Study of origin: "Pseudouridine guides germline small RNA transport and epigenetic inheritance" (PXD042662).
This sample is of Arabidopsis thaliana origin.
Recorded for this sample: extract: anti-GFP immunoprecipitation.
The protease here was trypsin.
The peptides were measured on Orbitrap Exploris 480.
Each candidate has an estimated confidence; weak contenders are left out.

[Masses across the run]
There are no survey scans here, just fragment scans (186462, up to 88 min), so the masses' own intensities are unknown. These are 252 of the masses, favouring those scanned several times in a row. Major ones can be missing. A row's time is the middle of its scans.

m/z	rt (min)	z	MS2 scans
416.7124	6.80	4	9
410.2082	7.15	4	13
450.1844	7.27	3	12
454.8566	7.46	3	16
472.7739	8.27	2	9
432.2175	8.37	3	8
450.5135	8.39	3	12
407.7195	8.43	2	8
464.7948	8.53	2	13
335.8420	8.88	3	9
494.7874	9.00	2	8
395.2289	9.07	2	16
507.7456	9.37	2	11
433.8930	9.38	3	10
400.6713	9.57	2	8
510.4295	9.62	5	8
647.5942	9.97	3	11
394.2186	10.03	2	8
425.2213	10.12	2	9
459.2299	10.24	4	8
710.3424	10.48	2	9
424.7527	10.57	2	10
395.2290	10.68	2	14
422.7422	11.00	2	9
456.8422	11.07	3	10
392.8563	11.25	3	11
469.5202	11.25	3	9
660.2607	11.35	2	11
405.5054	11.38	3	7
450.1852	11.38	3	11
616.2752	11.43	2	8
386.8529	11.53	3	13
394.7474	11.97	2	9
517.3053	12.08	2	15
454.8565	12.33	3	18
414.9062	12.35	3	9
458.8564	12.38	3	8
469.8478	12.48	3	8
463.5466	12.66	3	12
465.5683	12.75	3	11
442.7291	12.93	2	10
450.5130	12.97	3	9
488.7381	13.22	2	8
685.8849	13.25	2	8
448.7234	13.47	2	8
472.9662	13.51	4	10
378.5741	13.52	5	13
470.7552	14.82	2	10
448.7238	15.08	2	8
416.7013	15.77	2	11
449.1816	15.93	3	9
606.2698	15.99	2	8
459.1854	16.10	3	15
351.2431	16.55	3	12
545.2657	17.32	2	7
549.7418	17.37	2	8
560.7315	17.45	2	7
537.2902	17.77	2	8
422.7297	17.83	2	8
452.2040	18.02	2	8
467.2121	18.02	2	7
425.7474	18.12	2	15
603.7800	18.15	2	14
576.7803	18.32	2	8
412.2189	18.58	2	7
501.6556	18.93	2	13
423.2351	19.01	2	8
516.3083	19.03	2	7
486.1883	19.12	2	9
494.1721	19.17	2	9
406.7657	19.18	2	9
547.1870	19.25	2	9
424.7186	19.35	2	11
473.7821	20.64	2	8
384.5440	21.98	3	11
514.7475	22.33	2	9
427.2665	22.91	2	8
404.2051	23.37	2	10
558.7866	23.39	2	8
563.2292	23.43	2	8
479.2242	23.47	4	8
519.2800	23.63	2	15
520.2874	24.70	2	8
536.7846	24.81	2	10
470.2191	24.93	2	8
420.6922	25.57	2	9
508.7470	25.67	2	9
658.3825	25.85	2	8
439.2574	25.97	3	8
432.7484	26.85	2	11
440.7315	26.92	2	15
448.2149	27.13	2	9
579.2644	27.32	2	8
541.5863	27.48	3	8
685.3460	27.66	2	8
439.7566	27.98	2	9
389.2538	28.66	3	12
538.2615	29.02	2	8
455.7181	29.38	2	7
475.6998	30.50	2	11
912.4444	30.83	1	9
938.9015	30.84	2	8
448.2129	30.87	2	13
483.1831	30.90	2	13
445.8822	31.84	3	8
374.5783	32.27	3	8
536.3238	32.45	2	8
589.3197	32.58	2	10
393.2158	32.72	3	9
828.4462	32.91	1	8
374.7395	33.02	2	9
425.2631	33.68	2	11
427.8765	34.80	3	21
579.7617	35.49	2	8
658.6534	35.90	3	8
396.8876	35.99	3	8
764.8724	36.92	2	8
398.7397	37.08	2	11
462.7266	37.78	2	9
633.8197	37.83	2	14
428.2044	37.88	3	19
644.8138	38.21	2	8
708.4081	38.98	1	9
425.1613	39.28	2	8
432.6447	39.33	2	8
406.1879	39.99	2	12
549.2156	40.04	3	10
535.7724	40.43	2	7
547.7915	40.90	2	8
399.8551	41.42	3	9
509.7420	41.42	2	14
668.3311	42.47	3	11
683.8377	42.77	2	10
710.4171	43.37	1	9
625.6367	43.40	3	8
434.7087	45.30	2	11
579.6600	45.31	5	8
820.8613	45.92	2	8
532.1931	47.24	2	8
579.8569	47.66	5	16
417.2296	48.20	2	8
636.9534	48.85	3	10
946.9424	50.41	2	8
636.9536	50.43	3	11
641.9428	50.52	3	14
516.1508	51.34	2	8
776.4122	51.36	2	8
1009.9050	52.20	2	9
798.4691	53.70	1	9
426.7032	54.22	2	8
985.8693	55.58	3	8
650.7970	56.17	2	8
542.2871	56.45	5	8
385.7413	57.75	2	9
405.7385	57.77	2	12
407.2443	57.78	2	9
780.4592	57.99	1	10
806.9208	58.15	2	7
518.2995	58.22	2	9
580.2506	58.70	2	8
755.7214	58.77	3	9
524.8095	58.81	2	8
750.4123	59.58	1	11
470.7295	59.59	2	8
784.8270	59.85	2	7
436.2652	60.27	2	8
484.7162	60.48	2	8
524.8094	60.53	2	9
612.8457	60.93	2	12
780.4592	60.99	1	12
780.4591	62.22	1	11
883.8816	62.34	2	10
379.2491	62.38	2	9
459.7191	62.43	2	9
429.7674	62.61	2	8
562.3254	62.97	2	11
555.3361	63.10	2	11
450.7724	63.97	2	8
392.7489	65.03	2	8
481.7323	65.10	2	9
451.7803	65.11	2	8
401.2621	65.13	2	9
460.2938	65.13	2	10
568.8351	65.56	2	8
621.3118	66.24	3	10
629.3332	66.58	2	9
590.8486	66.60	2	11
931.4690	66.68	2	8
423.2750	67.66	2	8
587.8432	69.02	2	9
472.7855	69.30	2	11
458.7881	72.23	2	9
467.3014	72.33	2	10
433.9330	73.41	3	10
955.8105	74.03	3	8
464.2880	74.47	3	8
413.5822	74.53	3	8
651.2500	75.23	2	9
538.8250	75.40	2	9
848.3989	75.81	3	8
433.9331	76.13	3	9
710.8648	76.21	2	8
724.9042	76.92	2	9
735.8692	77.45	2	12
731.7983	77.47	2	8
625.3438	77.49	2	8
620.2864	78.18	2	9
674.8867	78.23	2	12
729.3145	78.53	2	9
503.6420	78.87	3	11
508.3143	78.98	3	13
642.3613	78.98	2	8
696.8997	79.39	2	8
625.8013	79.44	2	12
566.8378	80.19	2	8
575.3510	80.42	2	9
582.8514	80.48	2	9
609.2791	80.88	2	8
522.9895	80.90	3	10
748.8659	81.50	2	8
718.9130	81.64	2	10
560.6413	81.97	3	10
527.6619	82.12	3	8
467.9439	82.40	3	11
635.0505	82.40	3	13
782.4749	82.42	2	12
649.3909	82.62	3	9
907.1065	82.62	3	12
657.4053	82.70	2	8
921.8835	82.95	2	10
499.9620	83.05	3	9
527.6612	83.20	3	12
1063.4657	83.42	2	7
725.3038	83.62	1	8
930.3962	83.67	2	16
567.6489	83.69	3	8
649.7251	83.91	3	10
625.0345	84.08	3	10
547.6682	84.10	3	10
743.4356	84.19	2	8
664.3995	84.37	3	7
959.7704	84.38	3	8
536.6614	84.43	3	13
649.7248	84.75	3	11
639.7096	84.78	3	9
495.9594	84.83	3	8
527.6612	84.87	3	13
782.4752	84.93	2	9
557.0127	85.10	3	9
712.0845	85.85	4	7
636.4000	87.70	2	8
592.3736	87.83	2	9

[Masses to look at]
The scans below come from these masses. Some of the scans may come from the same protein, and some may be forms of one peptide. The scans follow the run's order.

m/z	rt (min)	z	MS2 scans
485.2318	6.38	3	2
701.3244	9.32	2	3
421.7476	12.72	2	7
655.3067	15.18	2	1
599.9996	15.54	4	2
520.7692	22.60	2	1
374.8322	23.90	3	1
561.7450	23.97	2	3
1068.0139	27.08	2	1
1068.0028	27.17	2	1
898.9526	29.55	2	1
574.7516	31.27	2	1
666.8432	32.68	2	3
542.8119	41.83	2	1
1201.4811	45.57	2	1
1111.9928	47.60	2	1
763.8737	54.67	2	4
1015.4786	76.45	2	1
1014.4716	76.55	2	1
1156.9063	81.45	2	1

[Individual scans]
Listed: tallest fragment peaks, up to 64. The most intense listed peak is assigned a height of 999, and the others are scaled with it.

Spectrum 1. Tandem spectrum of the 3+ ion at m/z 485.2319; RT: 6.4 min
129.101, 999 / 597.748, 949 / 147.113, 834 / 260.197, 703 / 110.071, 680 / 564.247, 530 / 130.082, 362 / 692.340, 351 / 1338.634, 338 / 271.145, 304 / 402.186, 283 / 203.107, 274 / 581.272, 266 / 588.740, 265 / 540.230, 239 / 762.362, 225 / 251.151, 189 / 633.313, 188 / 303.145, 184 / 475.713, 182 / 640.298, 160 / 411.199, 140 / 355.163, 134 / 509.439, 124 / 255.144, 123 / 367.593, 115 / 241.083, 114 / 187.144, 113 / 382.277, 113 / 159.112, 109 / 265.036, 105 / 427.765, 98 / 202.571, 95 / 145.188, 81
What each peak is: y1 (147.113); y2 (260.197); y5 (633.313); y6 (762.362); b4 (564.247); b5 (692.340); b6(2+) (411.199); b7(2+) (475.713); b8(2+) (540.230); b9(2+) (597.748); y1-H2O (129.101); b2-NH3 (303.145); b6-H2O(2+) (402.186); b9-H2O(2+) (588.740)
Best match: YREDKEEEDIK
Confidence in the match: confident

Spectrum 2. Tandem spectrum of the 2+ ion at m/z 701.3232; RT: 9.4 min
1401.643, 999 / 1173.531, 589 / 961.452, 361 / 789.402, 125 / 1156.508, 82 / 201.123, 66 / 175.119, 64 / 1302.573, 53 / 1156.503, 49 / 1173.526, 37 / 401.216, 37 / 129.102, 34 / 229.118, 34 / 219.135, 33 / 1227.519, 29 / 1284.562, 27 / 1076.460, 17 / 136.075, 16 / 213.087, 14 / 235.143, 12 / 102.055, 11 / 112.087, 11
What each peak is: y1 (175.119); y3 (401.216); y6 (789.402); y8 (961.452); y10 (1173.531); y11 (1302.573); b2 (229.118); b11 (1227.519); y10-NH3 (1156.503); y11-H2O (1284.562); a2 (201.123); p (1401.643); internal-PD (213.087); immonium E (102.055); immonium R-NH3 (112.087)
Best match: VEPDGDMTRPER
Confidence in the match: confident

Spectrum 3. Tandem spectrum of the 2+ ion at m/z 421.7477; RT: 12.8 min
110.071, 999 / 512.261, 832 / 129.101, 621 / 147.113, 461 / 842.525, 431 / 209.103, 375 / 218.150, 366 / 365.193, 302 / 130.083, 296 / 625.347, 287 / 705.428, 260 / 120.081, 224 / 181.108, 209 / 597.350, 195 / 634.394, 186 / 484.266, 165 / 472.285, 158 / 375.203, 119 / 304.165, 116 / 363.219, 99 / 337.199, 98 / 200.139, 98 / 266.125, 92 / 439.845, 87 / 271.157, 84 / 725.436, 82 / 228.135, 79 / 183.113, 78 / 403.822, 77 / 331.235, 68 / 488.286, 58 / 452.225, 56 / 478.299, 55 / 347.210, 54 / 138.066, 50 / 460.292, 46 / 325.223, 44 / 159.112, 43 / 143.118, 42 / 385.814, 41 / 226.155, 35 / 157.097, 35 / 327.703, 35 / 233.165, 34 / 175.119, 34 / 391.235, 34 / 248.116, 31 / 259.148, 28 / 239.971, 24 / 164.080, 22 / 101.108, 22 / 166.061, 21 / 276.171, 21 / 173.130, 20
What each peak is: y1 (147.113); y2 (218.150); y3 (331.235); y4 (478.299); y6 (634.394); y7 (705.428); b2 (209.103); b3 (266.125); b4 (365.193); b5 (512.261); b6 (625.347); y1-H2O (129.101); y2-H2O (200.139); y4-H2O (460.292); b3-H2O (248.116); a2 (181.108); a4 (337.199); a5 (484.266); a6 (597.350); internal-GV (157.097); internal-AGV (228.135); internal-GVF (304.165); internal-AGVF (375.203); immonium K (101.108); immonium H (110.071); immonium F (120.081)
Best match: HAGVFIAK
Confidence in the match: confident

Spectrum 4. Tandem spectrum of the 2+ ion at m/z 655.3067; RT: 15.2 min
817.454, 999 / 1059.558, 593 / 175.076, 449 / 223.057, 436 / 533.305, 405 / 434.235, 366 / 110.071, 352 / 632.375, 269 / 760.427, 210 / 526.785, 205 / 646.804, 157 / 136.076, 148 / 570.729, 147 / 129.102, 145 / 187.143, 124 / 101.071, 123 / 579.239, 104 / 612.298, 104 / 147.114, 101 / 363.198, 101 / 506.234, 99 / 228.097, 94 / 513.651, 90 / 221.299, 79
What each peak is: y3 (363.198); y4 (434.235); y5 (533.305); y6 (632.375); y7 (760.427); y8 (817.454); y11 (1059.558); a2 (223.057); immonium Q (101.071)
Best match: TC[Methylthio]GGQGQVVASTR
Confidence in the match: fairly confident

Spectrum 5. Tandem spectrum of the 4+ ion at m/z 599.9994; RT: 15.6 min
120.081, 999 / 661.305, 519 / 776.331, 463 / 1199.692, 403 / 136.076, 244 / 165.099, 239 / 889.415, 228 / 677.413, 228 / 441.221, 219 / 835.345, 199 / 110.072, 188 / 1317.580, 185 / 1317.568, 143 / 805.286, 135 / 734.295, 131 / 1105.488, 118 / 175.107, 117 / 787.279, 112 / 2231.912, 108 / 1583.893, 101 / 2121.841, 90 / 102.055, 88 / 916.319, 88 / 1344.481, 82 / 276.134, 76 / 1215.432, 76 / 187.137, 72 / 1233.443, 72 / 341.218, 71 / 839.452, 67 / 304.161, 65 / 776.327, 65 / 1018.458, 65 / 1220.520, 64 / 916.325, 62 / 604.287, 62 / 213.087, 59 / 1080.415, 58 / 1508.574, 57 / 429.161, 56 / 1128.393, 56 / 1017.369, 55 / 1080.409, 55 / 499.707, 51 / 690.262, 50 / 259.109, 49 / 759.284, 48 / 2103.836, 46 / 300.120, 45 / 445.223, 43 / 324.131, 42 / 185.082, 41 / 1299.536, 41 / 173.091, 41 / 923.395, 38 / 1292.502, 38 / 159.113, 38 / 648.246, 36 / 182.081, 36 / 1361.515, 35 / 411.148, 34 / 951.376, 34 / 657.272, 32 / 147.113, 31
What each peak is: y2 (304.161); y3 (441.221); y4 (604.287); y5 (661.305); y6 (776.331); y7 (889.415); y8 (1018.458); y9 (1105.488); y10 (1220.520); y11 (1317.568); y18 (2121.841); b2 (276.134); b8 (951.376); b9 (1080.415); b11 (1292.502); b12(2+) (690.262); b13 (1508.574); y18-H2O (2103.836); y19-H2O (2231.912); b2-NH3 (259.109); b12-H2O (1361.515); internal-PD (213.087); internal-PDS (300.120); internal-GHE (324.131); internal-EPDS (429.161); internal-PDSELD (657.272); immonium E (102.055); immonium H (110.072); immonium F (120.081); immonium Y (136.076)
Best match: FQDNDHGHEPDSELDGYHER
Confidence in the match: confident

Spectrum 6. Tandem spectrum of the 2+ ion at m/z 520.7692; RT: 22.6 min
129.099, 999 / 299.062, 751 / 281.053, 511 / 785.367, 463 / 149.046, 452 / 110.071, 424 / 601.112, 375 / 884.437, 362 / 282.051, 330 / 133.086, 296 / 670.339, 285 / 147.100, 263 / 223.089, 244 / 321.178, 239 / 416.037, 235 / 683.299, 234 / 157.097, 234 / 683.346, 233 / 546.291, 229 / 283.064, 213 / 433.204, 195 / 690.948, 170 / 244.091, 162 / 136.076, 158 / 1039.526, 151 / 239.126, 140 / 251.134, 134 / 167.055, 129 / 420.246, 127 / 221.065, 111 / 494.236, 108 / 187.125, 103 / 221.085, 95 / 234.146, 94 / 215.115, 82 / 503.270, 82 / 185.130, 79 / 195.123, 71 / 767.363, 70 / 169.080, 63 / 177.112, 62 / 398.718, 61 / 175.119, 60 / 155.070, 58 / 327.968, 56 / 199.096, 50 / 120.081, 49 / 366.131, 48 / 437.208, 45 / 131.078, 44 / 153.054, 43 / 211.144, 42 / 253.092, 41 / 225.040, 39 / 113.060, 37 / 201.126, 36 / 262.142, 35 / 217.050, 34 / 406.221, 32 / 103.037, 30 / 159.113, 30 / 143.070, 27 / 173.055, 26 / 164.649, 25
What each peak is: y2 (234.146); y3 (321.178); y4 (420.246); y6 (670.339); y7 (785.367); y8 (884.437); b2 (157.097); y7-H2O (767.363); immonium Y (136.076)
Best match: GVVDSYVSSK
Confidence in the match: fairly confident

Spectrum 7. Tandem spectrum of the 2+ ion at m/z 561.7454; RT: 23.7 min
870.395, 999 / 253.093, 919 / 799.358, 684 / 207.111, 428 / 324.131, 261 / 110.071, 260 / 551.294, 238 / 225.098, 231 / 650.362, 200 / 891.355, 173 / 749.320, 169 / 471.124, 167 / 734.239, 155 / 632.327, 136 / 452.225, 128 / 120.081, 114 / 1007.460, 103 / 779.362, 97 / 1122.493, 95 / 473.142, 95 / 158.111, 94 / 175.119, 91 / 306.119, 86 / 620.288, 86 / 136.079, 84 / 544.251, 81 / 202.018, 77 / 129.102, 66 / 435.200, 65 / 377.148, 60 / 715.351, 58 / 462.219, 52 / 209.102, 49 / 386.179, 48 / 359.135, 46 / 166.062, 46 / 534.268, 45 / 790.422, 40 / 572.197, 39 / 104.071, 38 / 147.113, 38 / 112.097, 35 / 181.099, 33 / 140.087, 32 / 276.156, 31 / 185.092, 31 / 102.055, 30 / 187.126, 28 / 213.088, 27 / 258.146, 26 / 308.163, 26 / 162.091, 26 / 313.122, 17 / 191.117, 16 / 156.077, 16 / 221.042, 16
What each peak is: y1 (175.119); y4 (452.225); y5 (551.294); y6 (650.362); y7 (799.358); y8 (870.395); y9 (1007.460); b2 (253.093); b3 (324.131); b5 (572.197); y4-NH3 (435.200); y5-NH3 (534.268); b3-H2O (306.119); a2 (225.098); internal-HA (209.102); internal-AC[Methylthio] (221.042); immonium H (110.071)
Best match: DHAC[Methylthio]VVGGYR
Confidence in the match: confident

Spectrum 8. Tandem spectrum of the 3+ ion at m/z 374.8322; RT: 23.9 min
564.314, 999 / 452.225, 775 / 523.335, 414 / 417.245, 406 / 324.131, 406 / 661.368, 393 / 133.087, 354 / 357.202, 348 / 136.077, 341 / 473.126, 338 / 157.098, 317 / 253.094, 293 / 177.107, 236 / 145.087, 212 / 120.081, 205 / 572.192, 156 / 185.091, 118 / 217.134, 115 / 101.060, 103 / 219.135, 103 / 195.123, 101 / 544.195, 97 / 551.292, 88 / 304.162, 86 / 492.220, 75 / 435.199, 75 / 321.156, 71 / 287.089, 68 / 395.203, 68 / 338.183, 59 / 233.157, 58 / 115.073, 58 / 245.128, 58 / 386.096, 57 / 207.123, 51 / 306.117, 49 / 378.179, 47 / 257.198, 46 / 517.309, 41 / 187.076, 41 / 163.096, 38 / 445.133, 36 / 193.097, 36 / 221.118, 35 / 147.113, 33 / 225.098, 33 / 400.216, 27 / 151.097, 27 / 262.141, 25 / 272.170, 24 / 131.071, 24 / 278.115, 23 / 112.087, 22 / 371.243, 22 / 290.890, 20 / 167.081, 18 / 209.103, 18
The same neutral mass as scan 7, in a different charge state and at about the same time. Recurring here: scan 7's b2, b3, b5, y4 and y5.
What each peak is: y2 (338.183); y3 (395.203); y4 (452.225); y5 (551.292); b2 (253.094); b3 (324.131); b4 (473.126); b5 (572.192); y2-NH3 (321.156); y3-NH3 (378.179); y4-NH3 (435.199); b3-H2O (306.117); a2 (225.098); a4 (445.133); internal-GGY (278.115); immonium R-NH3 (112.087); immonium Y (136.077)
Best match: DHAC[Methylthio]VVGGYR
Confidence in the match: confident

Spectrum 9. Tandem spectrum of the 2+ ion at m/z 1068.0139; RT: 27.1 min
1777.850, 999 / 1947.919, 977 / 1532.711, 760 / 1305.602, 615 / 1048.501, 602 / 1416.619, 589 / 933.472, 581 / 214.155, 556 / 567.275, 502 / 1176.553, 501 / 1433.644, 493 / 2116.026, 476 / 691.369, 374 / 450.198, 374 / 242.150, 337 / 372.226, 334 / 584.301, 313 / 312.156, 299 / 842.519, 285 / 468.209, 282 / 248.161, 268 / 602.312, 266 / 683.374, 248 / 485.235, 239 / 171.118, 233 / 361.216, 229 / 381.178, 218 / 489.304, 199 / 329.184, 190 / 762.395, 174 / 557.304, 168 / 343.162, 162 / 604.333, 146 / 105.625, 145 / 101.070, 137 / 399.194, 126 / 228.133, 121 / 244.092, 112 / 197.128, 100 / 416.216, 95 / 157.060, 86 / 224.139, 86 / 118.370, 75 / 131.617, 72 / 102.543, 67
What each peak is: y2 (248.161); y4 (489.304); y5 (604.333); y6 (691.369); y7 (762.395); y9 (933.472); y11 (1176.553); y12 (1305.602); y13 (1433.644); y14 (1532.711); b2 (242.150); b3 (329.184); b4 (416.216); b6 (602.312); y13-NH3 (1416.619); b2-H2O (224.139); b3-NH3 (312.156); b4-NH3 (399.194); b5-H2O (485.235); b6-H2O (584.301); b7-H2O (683.374); a1 (101.070); a2 (214.155); internal-VQ (228.133); internal-EN (244.092)
Best match: QLSSSVVQEENGNASDQITK picked at isotope +1
Confidence in the match: confident

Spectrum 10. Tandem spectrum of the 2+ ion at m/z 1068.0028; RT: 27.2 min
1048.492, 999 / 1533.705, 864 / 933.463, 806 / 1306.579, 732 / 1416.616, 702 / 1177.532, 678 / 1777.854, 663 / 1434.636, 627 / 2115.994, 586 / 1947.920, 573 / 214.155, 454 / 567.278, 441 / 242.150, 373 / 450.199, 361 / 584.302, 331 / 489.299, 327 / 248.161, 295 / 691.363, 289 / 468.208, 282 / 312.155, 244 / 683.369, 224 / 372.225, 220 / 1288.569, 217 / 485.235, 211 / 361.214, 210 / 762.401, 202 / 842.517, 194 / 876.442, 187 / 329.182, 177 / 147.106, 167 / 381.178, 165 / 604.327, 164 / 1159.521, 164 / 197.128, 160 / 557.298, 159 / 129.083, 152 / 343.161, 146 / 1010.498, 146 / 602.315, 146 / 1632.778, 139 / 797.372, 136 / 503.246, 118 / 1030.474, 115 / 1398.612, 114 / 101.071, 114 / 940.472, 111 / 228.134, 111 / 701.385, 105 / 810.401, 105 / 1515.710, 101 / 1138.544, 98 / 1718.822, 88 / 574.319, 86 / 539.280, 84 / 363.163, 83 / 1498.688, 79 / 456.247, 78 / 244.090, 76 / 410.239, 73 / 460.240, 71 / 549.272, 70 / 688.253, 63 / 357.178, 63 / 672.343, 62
What each peak is: y2 (248.161); y4 (489.299); y5 (604.327); y6 (691.363); y7 (762.401); y8 (876.442); y9 (933.463); y10 (1048.492); y11 (1177.532); y12 (1306.579); y13 (1434.636); y14 (1533.705); y15 (1632.778); b2 (242.150); b3 (329.182); b5 (503.246); b6 (602.315); b7 (701.385); y10-H2O (1030.474); y11-H2O (1159.521); y12-H2O (1288.569); y13-H2O (1416.616); b3-NH3 (312.155); b5-H2O (485.235); b6-H2O (584.302); b7-H2O (683.369); b9-H2O (940.472); a1 (101.071); a2 (214.155); a6 (574.319); internal-VQ (228.134); internal-VQE (357.178); internal-VVQE (456.247)
Best match: QLSSSVVQEEN[Deamidated]GNASDQITK
Confidence in the match: confident

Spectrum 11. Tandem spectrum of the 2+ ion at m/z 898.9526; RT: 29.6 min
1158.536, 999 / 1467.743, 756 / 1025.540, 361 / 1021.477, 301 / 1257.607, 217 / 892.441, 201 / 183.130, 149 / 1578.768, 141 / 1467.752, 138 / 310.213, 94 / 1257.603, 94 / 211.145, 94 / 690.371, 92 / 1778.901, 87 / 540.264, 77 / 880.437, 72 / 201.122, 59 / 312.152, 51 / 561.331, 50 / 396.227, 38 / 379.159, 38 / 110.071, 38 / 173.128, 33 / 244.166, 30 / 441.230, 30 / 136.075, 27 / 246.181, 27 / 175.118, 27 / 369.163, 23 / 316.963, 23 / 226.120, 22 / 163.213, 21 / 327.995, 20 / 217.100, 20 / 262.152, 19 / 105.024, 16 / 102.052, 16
What each peak is: y1 (175.118); y2 (262.152); y5 (561.331); y6 (690.371); y8 (892.441); y9 (1021.477); y10 (1158.536); y11 (1257.607); y13 (1467.743); b2 (201.122); y14-H2O (1578.768); b3-H2O (312.152); a2 (173.128); internal-PL (211.145); internal-PLV (310.213); immonium H (110.071)
Best match: VTEPLVHESDESVISR
Confidence in the match: confident

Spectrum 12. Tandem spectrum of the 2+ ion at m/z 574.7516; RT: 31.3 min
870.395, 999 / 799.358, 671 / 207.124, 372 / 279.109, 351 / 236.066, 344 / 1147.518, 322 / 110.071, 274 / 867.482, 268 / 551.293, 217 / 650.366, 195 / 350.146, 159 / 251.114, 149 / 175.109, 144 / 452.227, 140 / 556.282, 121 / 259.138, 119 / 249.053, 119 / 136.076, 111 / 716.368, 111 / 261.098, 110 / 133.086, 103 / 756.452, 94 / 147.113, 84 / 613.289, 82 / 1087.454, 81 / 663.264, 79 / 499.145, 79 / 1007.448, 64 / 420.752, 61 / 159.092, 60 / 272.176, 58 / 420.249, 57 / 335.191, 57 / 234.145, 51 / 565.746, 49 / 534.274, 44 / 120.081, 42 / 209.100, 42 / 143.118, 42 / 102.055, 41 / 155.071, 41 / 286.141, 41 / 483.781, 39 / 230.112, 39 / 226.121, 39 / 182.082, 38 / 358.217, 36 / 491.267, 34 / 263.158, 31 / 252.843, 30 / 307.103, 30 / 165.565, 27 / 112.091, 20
Relative to scan 7, the neutral mass is about 26.01 Da heavier. Recurring here: scan 7's y4, y5, y6, y7, y8 and y9. Moved by the same mass: scan 7's b2 to 279.109, b3 to 350.146.
What each peak is: y4 (452.227); y5 (551.293); y6 (650.366); y7 (799.358); y8 (870.395); y9 (1007.448); b2 (279.109); b3 (350.146); b4 (499.145); y5-NH3 (534.274); b2-H2O (261.098); a2 (251.114); p-H2O(2+) (565.746); immonium H (110.071); immonium Y (136.076)
Best match: [Delta:H(2)C(2)]-DHAC[Methylthio]VVGGYR
Confidence in the match: fairly confident

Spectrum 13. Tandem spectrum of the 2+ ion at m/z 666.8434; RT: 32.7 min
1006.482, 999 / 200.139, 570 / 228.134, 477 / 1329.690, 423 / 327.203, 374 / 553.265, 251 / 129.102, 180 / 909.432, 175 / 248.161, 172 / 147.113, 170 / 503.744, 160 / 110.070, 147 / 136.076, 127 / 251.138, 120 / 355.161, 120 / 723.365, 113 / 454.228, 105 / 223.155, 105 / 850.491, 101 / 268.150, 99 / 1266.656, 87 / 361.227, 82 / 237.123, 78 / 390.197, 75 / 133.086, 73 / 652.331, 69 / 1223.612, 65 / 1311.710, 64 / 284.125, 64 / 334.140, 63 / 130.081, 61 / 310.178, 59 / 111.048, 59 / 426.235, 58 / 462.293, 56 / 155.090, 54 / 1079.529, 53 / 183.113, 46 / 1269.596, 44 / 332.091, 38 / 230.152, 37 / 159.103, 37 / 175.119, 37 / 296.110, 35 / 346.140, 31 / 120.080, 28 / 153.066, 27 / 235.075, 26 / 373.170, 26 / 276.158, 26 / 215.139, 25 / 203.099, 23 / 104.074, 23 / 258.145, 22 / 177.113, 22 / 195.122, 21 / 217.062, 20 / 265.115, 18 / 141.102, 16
What each peak is: y1 (147.113); y2 (276.158); y3 (390.197); y4 (553.265); y5 (652.331); y6 (723.365); y8 (909.432); y9 (1006.482); y9(2+) (503.744); b2 (228.134); b3 (327.203); y1-H2O (129.102); y2-H2O (258.145); y3-NH3 (373.170); b3-NH3 (310.178); a2 (200.139); internal-PGE (284.125); internal-PGEA (355.161); internal-PGEAV (454.228); immonium Y (136.076)
Best match: NLVPGEAVYNEK
Confidence in the match: confident

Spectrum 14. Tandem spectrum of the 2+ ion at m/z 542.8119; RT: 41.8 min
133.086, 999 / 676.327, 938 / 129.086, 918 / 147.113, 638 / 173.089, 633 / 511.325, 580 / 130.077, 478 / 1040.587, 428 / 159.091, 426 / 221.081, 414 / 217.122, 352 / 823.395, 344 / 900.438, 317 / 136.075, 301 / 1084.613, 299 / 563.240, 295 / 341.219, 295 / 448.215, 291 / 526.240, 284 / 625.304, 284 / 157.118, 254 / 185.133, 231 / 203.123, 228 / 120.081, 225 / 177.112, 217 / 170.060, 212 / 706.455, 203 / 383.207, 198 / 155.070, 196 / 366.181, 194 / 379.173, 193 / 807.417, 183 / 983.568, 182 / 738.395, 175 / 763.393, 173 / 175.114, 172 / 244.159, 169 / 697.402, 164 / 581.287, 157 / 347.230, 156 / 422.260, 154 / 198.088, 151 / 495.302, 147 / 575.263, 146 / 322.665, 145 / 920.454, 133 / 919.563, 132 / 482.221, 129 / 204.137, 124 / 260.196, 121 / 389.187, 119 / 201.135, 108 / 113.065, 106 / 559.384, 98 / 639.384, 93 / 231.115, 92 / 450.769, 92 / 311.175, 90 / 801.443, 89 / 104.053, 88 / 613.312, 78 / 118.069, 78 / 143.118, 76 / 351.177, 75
What each peak is: y1 (147.113); y2 (260.196); y3 (347.230); y5 (559.384); y6 (706.455); y7(2+) (422.260); y8(2+) (450.769); b4 (379.173); b5 (526.240); b6 (625.304); b7 (738.395); b8-H2O (807.417); a4 (351.177); p (1084.613); immonium F (120.081)
Best match: [Delta:H(2)C(2)]-TGGHFVISIK
Confidence in the match: tentative

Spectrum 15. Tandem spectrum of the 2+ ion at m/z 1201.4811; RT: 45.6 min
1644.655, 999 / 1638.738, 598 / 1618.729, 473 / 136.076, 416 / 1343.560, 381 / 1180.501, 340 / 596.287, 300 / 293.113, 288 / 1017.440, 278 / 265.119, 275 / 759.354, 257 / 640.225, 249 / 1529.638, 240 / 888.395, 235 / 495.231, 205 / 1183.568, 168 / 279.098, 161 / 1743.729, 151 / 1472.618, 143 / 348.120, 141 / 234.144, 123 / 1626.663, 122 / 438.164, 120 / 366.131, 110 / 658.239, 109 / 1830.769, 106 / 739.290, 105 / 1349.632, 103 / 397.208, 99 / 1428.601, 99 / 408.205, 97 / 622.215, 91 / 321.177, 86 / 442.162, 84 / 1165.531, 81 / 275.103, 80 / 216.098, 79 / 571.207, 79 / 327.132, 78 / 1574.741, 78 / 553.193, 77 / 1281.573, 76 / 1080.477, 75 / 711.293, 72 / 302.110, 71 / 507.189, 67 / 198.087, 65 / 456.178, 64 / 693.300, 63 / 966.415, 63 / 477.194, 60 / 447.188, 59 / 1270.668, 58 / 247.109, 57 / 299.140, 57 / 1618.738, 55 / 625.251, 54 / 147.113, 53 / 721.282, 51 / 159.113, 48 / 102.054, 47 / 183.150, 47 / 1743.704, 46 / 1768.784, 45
What each peak is: y1 (147.113); y2 (234.144); y3 (321.177); y4 (408.205); y6 (596.287); y7 (759.354); y8 (888.395); y9 (1017.440); y10 (1180.501); y11 (1343.560); y12 (1472.618); y13 (1529.638); y14 (1644.655); y15 (1743.729); y16 (1830.769); b2 (293.113); b3 (456.178); b4 (571.207); b5 (658.239); y14-H2O (1626.663); b2-H2O (275.103); b3-H2O (438.164); b4-H2O (553.193); b5-H2O (640.225); b6-H2O (739.290); a1 (102.054); a2 (265.119); internal-YD (279.098); internal-YY-CO (299.140); internal-YY (327.132); internal-YDS-H2O (348.120); internal-YDS (366.131); internal-YYD (442.162); immonium Y (136.076)
Best match: EYYDSVN[Deamidated]GEYYEEYTSSSSK picked at isotope +1
Confidence in the match: fairly confident

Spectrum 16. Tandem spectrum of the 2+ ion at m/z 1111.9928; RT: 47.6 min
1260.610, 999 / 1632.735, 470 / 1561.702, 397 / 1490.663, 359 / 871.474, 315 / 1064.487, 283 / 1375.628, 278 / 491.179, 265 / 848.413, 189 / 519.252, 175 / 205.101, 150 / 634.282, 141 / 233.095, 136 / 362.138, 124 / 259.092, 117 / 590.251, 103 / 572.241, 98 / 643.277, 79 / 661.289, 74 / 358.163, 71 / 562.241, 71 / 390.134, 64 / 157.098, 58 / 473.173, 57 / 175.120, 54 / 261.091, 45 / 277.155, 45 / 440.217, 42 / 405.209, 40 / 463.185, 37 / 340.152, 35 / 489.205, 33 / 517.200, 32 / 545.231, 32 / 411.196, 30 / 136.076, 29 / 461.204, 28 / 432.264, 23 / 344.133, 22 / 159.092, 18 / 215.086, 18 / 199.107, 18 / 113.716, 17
What each peak is: y1 (175.120); y3 (405.209); y4 (519.252); y5 (634.282); y7 (848.413); y9 (1064.487); y11 (1260.610); y12 (1375.628); y13 (1490.663); y14 (1561.702); y15 (1632.735); b2 (233.095); b3 (362.138); b4 (491.179); b5 (590.251); b6 (661.289); b2-H2O (215.086); b3-H2O (344.133); b4-H2O (473.173); b5-H2O (572.241); b6-H2O (643.277); a2 (205.101); a4 (463.185); internal-EE (259.092); internal-ME (261.091); internal-EEV-H2O (340.152); internal-EEV (358.163); internal-MEE (390.134); internal-MEEV (489.205)
Best match: TMEEVAADDPVSETIDNTER picked at isotope +1
Confidence in the match: confident

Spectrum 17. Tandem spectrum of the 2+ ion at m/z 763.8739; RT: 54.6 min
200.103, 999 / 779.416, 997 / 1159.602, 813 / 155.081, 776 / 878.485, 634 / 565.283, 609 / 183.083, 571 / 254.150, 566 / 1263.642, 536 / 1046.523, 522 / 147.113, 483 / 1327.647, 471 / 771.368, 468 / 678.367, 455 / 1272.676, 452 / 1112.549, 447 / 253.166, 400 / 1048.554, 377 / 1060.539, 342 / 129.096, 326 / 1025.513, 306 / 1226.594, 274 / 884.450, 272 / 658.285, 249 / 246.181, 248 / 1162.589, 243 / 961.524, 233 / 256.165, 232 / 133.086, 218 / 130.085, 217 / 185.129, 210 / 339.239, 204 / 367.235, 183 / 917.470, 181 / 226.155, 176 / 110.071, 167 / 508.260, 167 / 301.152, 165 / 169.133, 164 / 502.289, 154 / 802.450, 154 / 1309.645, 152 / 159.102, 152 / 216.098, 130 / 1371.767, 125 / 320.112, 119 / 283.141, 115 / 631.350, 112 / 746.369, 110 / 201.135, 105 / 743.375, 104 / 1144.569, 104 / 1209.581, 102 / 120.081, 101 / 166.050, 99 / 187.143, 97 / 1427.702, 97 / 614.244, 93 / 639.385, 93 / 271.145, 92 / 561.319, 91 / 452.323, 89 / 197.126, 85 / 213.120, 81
What each peak is: y1 (147.113); y2 (246.181); y4 (508.260); y5 (565.283); y6 (678.367); y7 (779.416); y8 (878.485); y9 (1025.513); y10 (1112.549); y11 (1226.594); y12 (1327.647); b2 (200.103); b3 (301.152); y1-NH3 (130.085); y9-CH4SO (961.524); y10-CH4SO (1048.554); y11-CH4SO (1162.589); y12-CH4SO (1263.642); b3-H2O (283.141); internal-LGC[Methylthio] (320.112)
Best match: AQTNSM[Oxidation]VTLGC[Methylthio]LVK
Confidence in the match: confident

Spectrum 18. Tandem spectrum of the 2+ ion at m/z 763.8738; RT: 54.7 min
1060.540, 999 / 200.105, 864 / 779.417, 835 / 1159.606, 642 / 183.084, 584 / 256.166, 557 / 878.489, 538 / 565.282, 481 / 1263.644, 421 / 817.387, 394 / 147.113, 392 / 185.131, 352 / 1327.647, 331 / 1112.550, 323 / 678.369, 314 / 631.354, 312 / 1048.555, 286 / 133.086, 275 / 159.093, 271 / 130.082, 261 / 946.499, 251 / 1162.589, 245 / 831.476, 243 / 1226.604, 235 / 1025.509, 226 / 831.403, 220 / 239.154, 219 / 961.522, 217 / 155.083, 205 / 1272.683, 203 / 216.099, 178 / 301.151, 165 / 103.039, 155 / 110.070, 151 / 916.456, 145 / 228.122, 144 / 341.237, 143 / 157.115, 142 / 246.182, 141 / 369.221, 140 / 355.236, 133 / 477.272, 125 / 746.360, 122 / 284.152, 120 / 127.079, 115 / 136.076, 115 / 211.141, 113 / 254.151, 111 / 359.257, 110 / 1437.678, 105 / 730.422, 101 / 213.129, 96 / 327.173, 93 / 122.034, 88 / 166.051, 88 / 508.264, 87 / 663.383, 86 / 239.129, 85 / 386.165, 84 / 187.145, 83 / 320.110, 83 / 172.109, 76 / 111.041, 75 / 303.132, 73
The same precursor as scan 17 and at about the same time. Recurring here: scan 17's y5, y6, y7, y8, y9, y10, y11 and y12.
What each peak is: y1 (147.113); y2 (246.182); y4 (508.264); y5 (565.282); y6 (678.369); y7 (779.417); y8 (878.489); y9 (1025.509); y10 (1112.550); y11 (1226.604); y12 (1327.647); b2 (200.105); b3 (301.151); y9-CH4SO (961.522); y10-CH4SO (1048.555); y12-CH4SO (1263.644); y13-H2O (1437.678); a2 (172.109); internal-TNS (303.132); internal-LGC[Methylthio] (320.110)
Best match: AQTNSM[Oxidation]VTLGC[Methylthio]LVK
Confidence in the match: confident

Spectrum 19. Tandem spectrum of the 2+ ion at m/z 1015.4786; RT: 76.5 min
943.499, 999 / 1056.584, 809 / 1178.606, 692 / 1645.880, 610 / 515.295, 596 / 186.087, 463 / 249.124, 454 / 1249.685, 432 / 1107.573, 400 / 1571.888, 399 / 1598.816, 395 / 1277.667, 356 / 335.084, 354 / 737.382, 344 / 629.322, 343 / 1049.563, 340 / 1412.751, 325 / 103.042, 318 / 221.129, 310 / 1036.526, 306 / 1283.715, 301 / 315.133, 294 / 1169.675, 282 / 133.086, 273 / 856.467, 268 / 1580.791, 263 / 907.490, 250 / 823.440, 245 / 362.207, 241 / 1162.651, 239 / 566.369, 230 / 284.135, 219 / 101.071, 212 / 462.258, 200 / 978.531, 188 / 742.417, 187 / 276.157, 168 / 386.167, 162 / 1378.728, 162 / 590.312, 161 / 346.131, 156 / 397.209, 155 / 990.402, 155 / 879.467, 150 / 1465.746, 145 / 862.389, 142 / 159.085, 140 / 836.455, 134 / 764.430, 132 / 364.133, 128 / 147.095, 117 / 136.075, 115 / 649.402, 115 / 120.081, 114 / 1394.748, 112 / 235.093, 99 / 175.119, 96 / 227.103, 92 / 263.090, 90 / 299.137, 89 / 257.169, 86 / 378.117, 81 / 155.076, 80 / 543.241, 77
What each peak is: y4 (462.258); y5 (590.312); y6 (737.382); y7 (836.455); y8 (907.490); y9 (1036.526); y10 (1107.573); y11 (1178.606); y12 (1277.667); y13 (1378.728); y14 (1465.746); y15 (1580.791); b2 (186.087); b3 (335.084); internal-C[Methylthio]ID (378.117); immonium Q (101.071); immonium F (120.081)
Best match: ANC[Methylthio]IDSTVAAEAVFQSEVK picked at isotope +2
Confidence in the match: confident

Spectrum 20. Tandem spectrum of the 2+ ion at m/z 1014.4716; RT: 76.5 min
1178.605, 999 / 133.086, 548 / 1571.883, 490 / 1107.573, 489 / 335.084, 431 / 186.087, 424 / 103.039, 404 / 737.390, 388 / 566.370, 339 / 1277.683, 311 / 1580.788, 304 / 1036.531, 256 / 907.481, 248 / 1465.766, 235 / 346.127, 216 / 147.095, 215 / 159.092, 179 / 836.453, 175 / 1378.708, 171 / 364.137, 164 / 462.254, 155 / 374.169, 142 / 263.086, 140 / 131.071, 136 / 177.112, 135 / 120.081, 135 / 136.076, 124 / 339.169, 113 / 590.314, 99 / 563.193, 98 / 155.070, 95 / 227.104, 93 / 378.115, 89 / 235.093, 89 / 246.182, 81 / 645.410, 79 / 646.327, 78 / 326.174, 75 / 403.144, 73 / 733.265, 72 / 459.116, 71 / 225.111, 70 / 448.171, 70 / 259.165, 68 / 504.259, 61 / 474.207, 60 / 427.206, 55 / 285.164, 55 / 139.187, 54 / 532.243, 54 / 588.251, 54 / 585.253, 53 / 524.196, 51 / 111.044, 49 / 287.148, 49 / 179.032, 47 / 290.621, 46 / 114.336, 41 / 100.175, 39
What each peak is: y2 (246.182); y4 (462.254); y5 (590.314); y6 (737.390); y7 (836.453); y8 (907.481); y9 (1036.531); y10 (1107.573); y11 (1178.605); y12 (1277.683); y13 (1378.708); y14 (1465.766); y15 (1580.788); b2 (186.087); b3 (335.084); b4 (448.171); b5 (563.193); b7-H2O (733.265); internal-C[Methylthio]I-CO (235.093); internal-C[Methylthio]I (263.086); internal-C[Methylthio]ID (378.115); immonium F (120.081)
Best match: ANC[Methylthio]IDSTVAAEAVFQSEVK
Confidence in the match: confident

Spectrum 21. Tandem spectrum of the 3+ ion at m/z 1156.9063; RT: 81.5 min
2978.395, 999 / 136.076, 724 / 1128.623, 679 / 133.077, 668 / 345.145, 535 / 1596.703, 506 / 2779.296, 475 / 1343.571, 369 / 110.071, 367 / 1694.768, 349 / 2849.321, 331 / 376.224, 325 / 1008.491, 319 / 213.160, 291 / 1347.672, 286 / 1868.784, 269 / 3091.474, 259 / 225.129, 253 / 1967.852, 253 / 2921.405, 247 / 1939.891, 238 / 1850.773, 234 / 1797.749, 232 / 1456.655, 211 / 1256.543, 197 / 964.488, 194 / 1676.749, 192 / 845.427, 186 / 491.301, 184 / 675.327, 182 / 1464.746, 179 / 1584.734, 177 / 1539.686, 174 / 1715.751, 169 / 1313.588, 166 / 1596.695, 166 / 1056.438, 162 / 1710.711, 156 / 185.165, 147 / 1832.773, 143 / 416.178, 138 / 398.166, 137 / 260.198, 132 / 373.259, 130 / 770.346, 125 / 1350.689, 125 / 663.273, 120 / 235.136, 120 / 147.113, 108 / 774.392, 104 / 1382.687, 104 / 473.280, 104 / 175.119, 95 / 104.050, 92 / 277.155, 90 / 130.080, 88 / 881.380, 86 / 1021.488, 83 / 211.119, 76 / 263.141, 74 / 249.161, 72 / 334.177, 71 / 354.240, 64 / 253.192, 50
What each peak is: y1 (175.119); y5 (675.327); y6 (774.392); y7 (845.427); y8 (1008.491); y10 (1256.543); y11 (1313.588); y13 (1539.686); y13(2+) (770.346); y14 (1596.695); y26 (2779.296); y29 (2978.395); y30 (3091.474); b2 (213.160); b3 (376.224); b29 (2921.405); a2 (185.165); internal-YLG (334.177); immonium H (110.071); immonium Y (136.076)
Best match: VLYLGAASGTTVSHVSDLVGPEGC[Methylthio]VYAVEFSHR picked at isotope +2
Confidence in the match: fairly confident

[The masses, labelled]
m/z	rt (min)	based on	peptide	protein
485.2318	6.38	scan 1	YREDKEEEDIK	MYN8.5
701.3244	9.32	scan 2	VEPDGDMTRPER	MYN8.5
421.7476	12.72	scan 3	HAGVFIAK	FIB1 (or a close relative)
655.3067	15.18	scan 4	TC[Methylthio]GGQGQVVASTR	Uncharacterized protein (A0A5S9Y0X2)
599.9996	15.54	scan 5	FQDNDHGHEPDSELDGYHER	MYN8.5
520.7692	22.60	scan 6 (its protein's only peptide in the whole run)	GVVDSYVSSK	Tudor/PWWP/MBT superfamily protein (A0A178UB98) (rests on one peptide)
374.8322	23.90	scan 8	DHAC[Methylthio]VVGGYR	FIB1 (or a close relative)
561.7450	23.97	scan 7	DHAC[Methylthio]VVGGYR	FIB1 (or a close relative)
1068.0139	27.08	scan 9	QLSSSVVQEENGNASDQITK picked at isotope +1	MYN8.5
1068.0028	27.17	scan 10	QLSSSVVQEEN[Deamidated]GNASDQITK	MYN8.5
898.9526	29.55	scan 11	VTEPLVHESDESVISR	MYN8.5
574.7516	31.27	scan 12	[Delta:H(2)C(2)]-DHAC[Methylthio]VVGGYR	FIB1 (or a close relative)
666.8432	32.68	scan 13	NLVPGEAVYNEK	FIB1 (or a close relative)
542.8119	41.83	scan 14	[Delta:H(2)C(2)]-TGGHFVISIK (only a guess)	FIB1, if the peptide is right
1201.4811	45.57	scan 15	EYYDSVN[Deamidated]GEYYEEYTSSSSK picked at isotope +1	MYN8.5
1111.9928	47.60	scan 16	TMEEVAADDPVSETIDNTER picked at isotope +1	MYN8.5
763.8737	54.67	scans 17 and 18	AQTNSM[Oxidation]VTLGC[Methylthio]LVK	-
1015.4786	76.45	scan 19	ANC[Methylthio]IDSTVAAEAVFQSEVK picked at isotope +2	FIB1
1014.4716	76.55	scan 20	ANC[Methylthio]IDSTVAAEAVFQSEVK	FIB1
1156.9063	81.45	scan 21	VLYLGAASGTTVSHVSDLVGPEGC[Methylthio]VYAVEFSHR picked at isotope +2	FIB1 (or a close relative)

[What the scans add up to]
- Scans 1, 2, 5, 9, 10, 11, 15 and 16: 7 peptides of LOW protein: zinc finger CCCH domain protein (MYN8.5, Q9LV05). These scans cover residues 55-74, 241-251, 284-303, 445-476, 833-852 and 1157-1172 of its 1181 residues.
- Scans 3, 7, 8, 12, 13, 19, 20 and 21: 5 peptides of rRNA 2'-O-methyltransferase fibrillarin 1 (FIB1, Q9FEF8). These scans cover residues 76-83, 93-104, 147-179, 250-268 and 289-298 of its 308 residues. 4 of the peptides could also come from a close relative. Scan 14 may belong here too.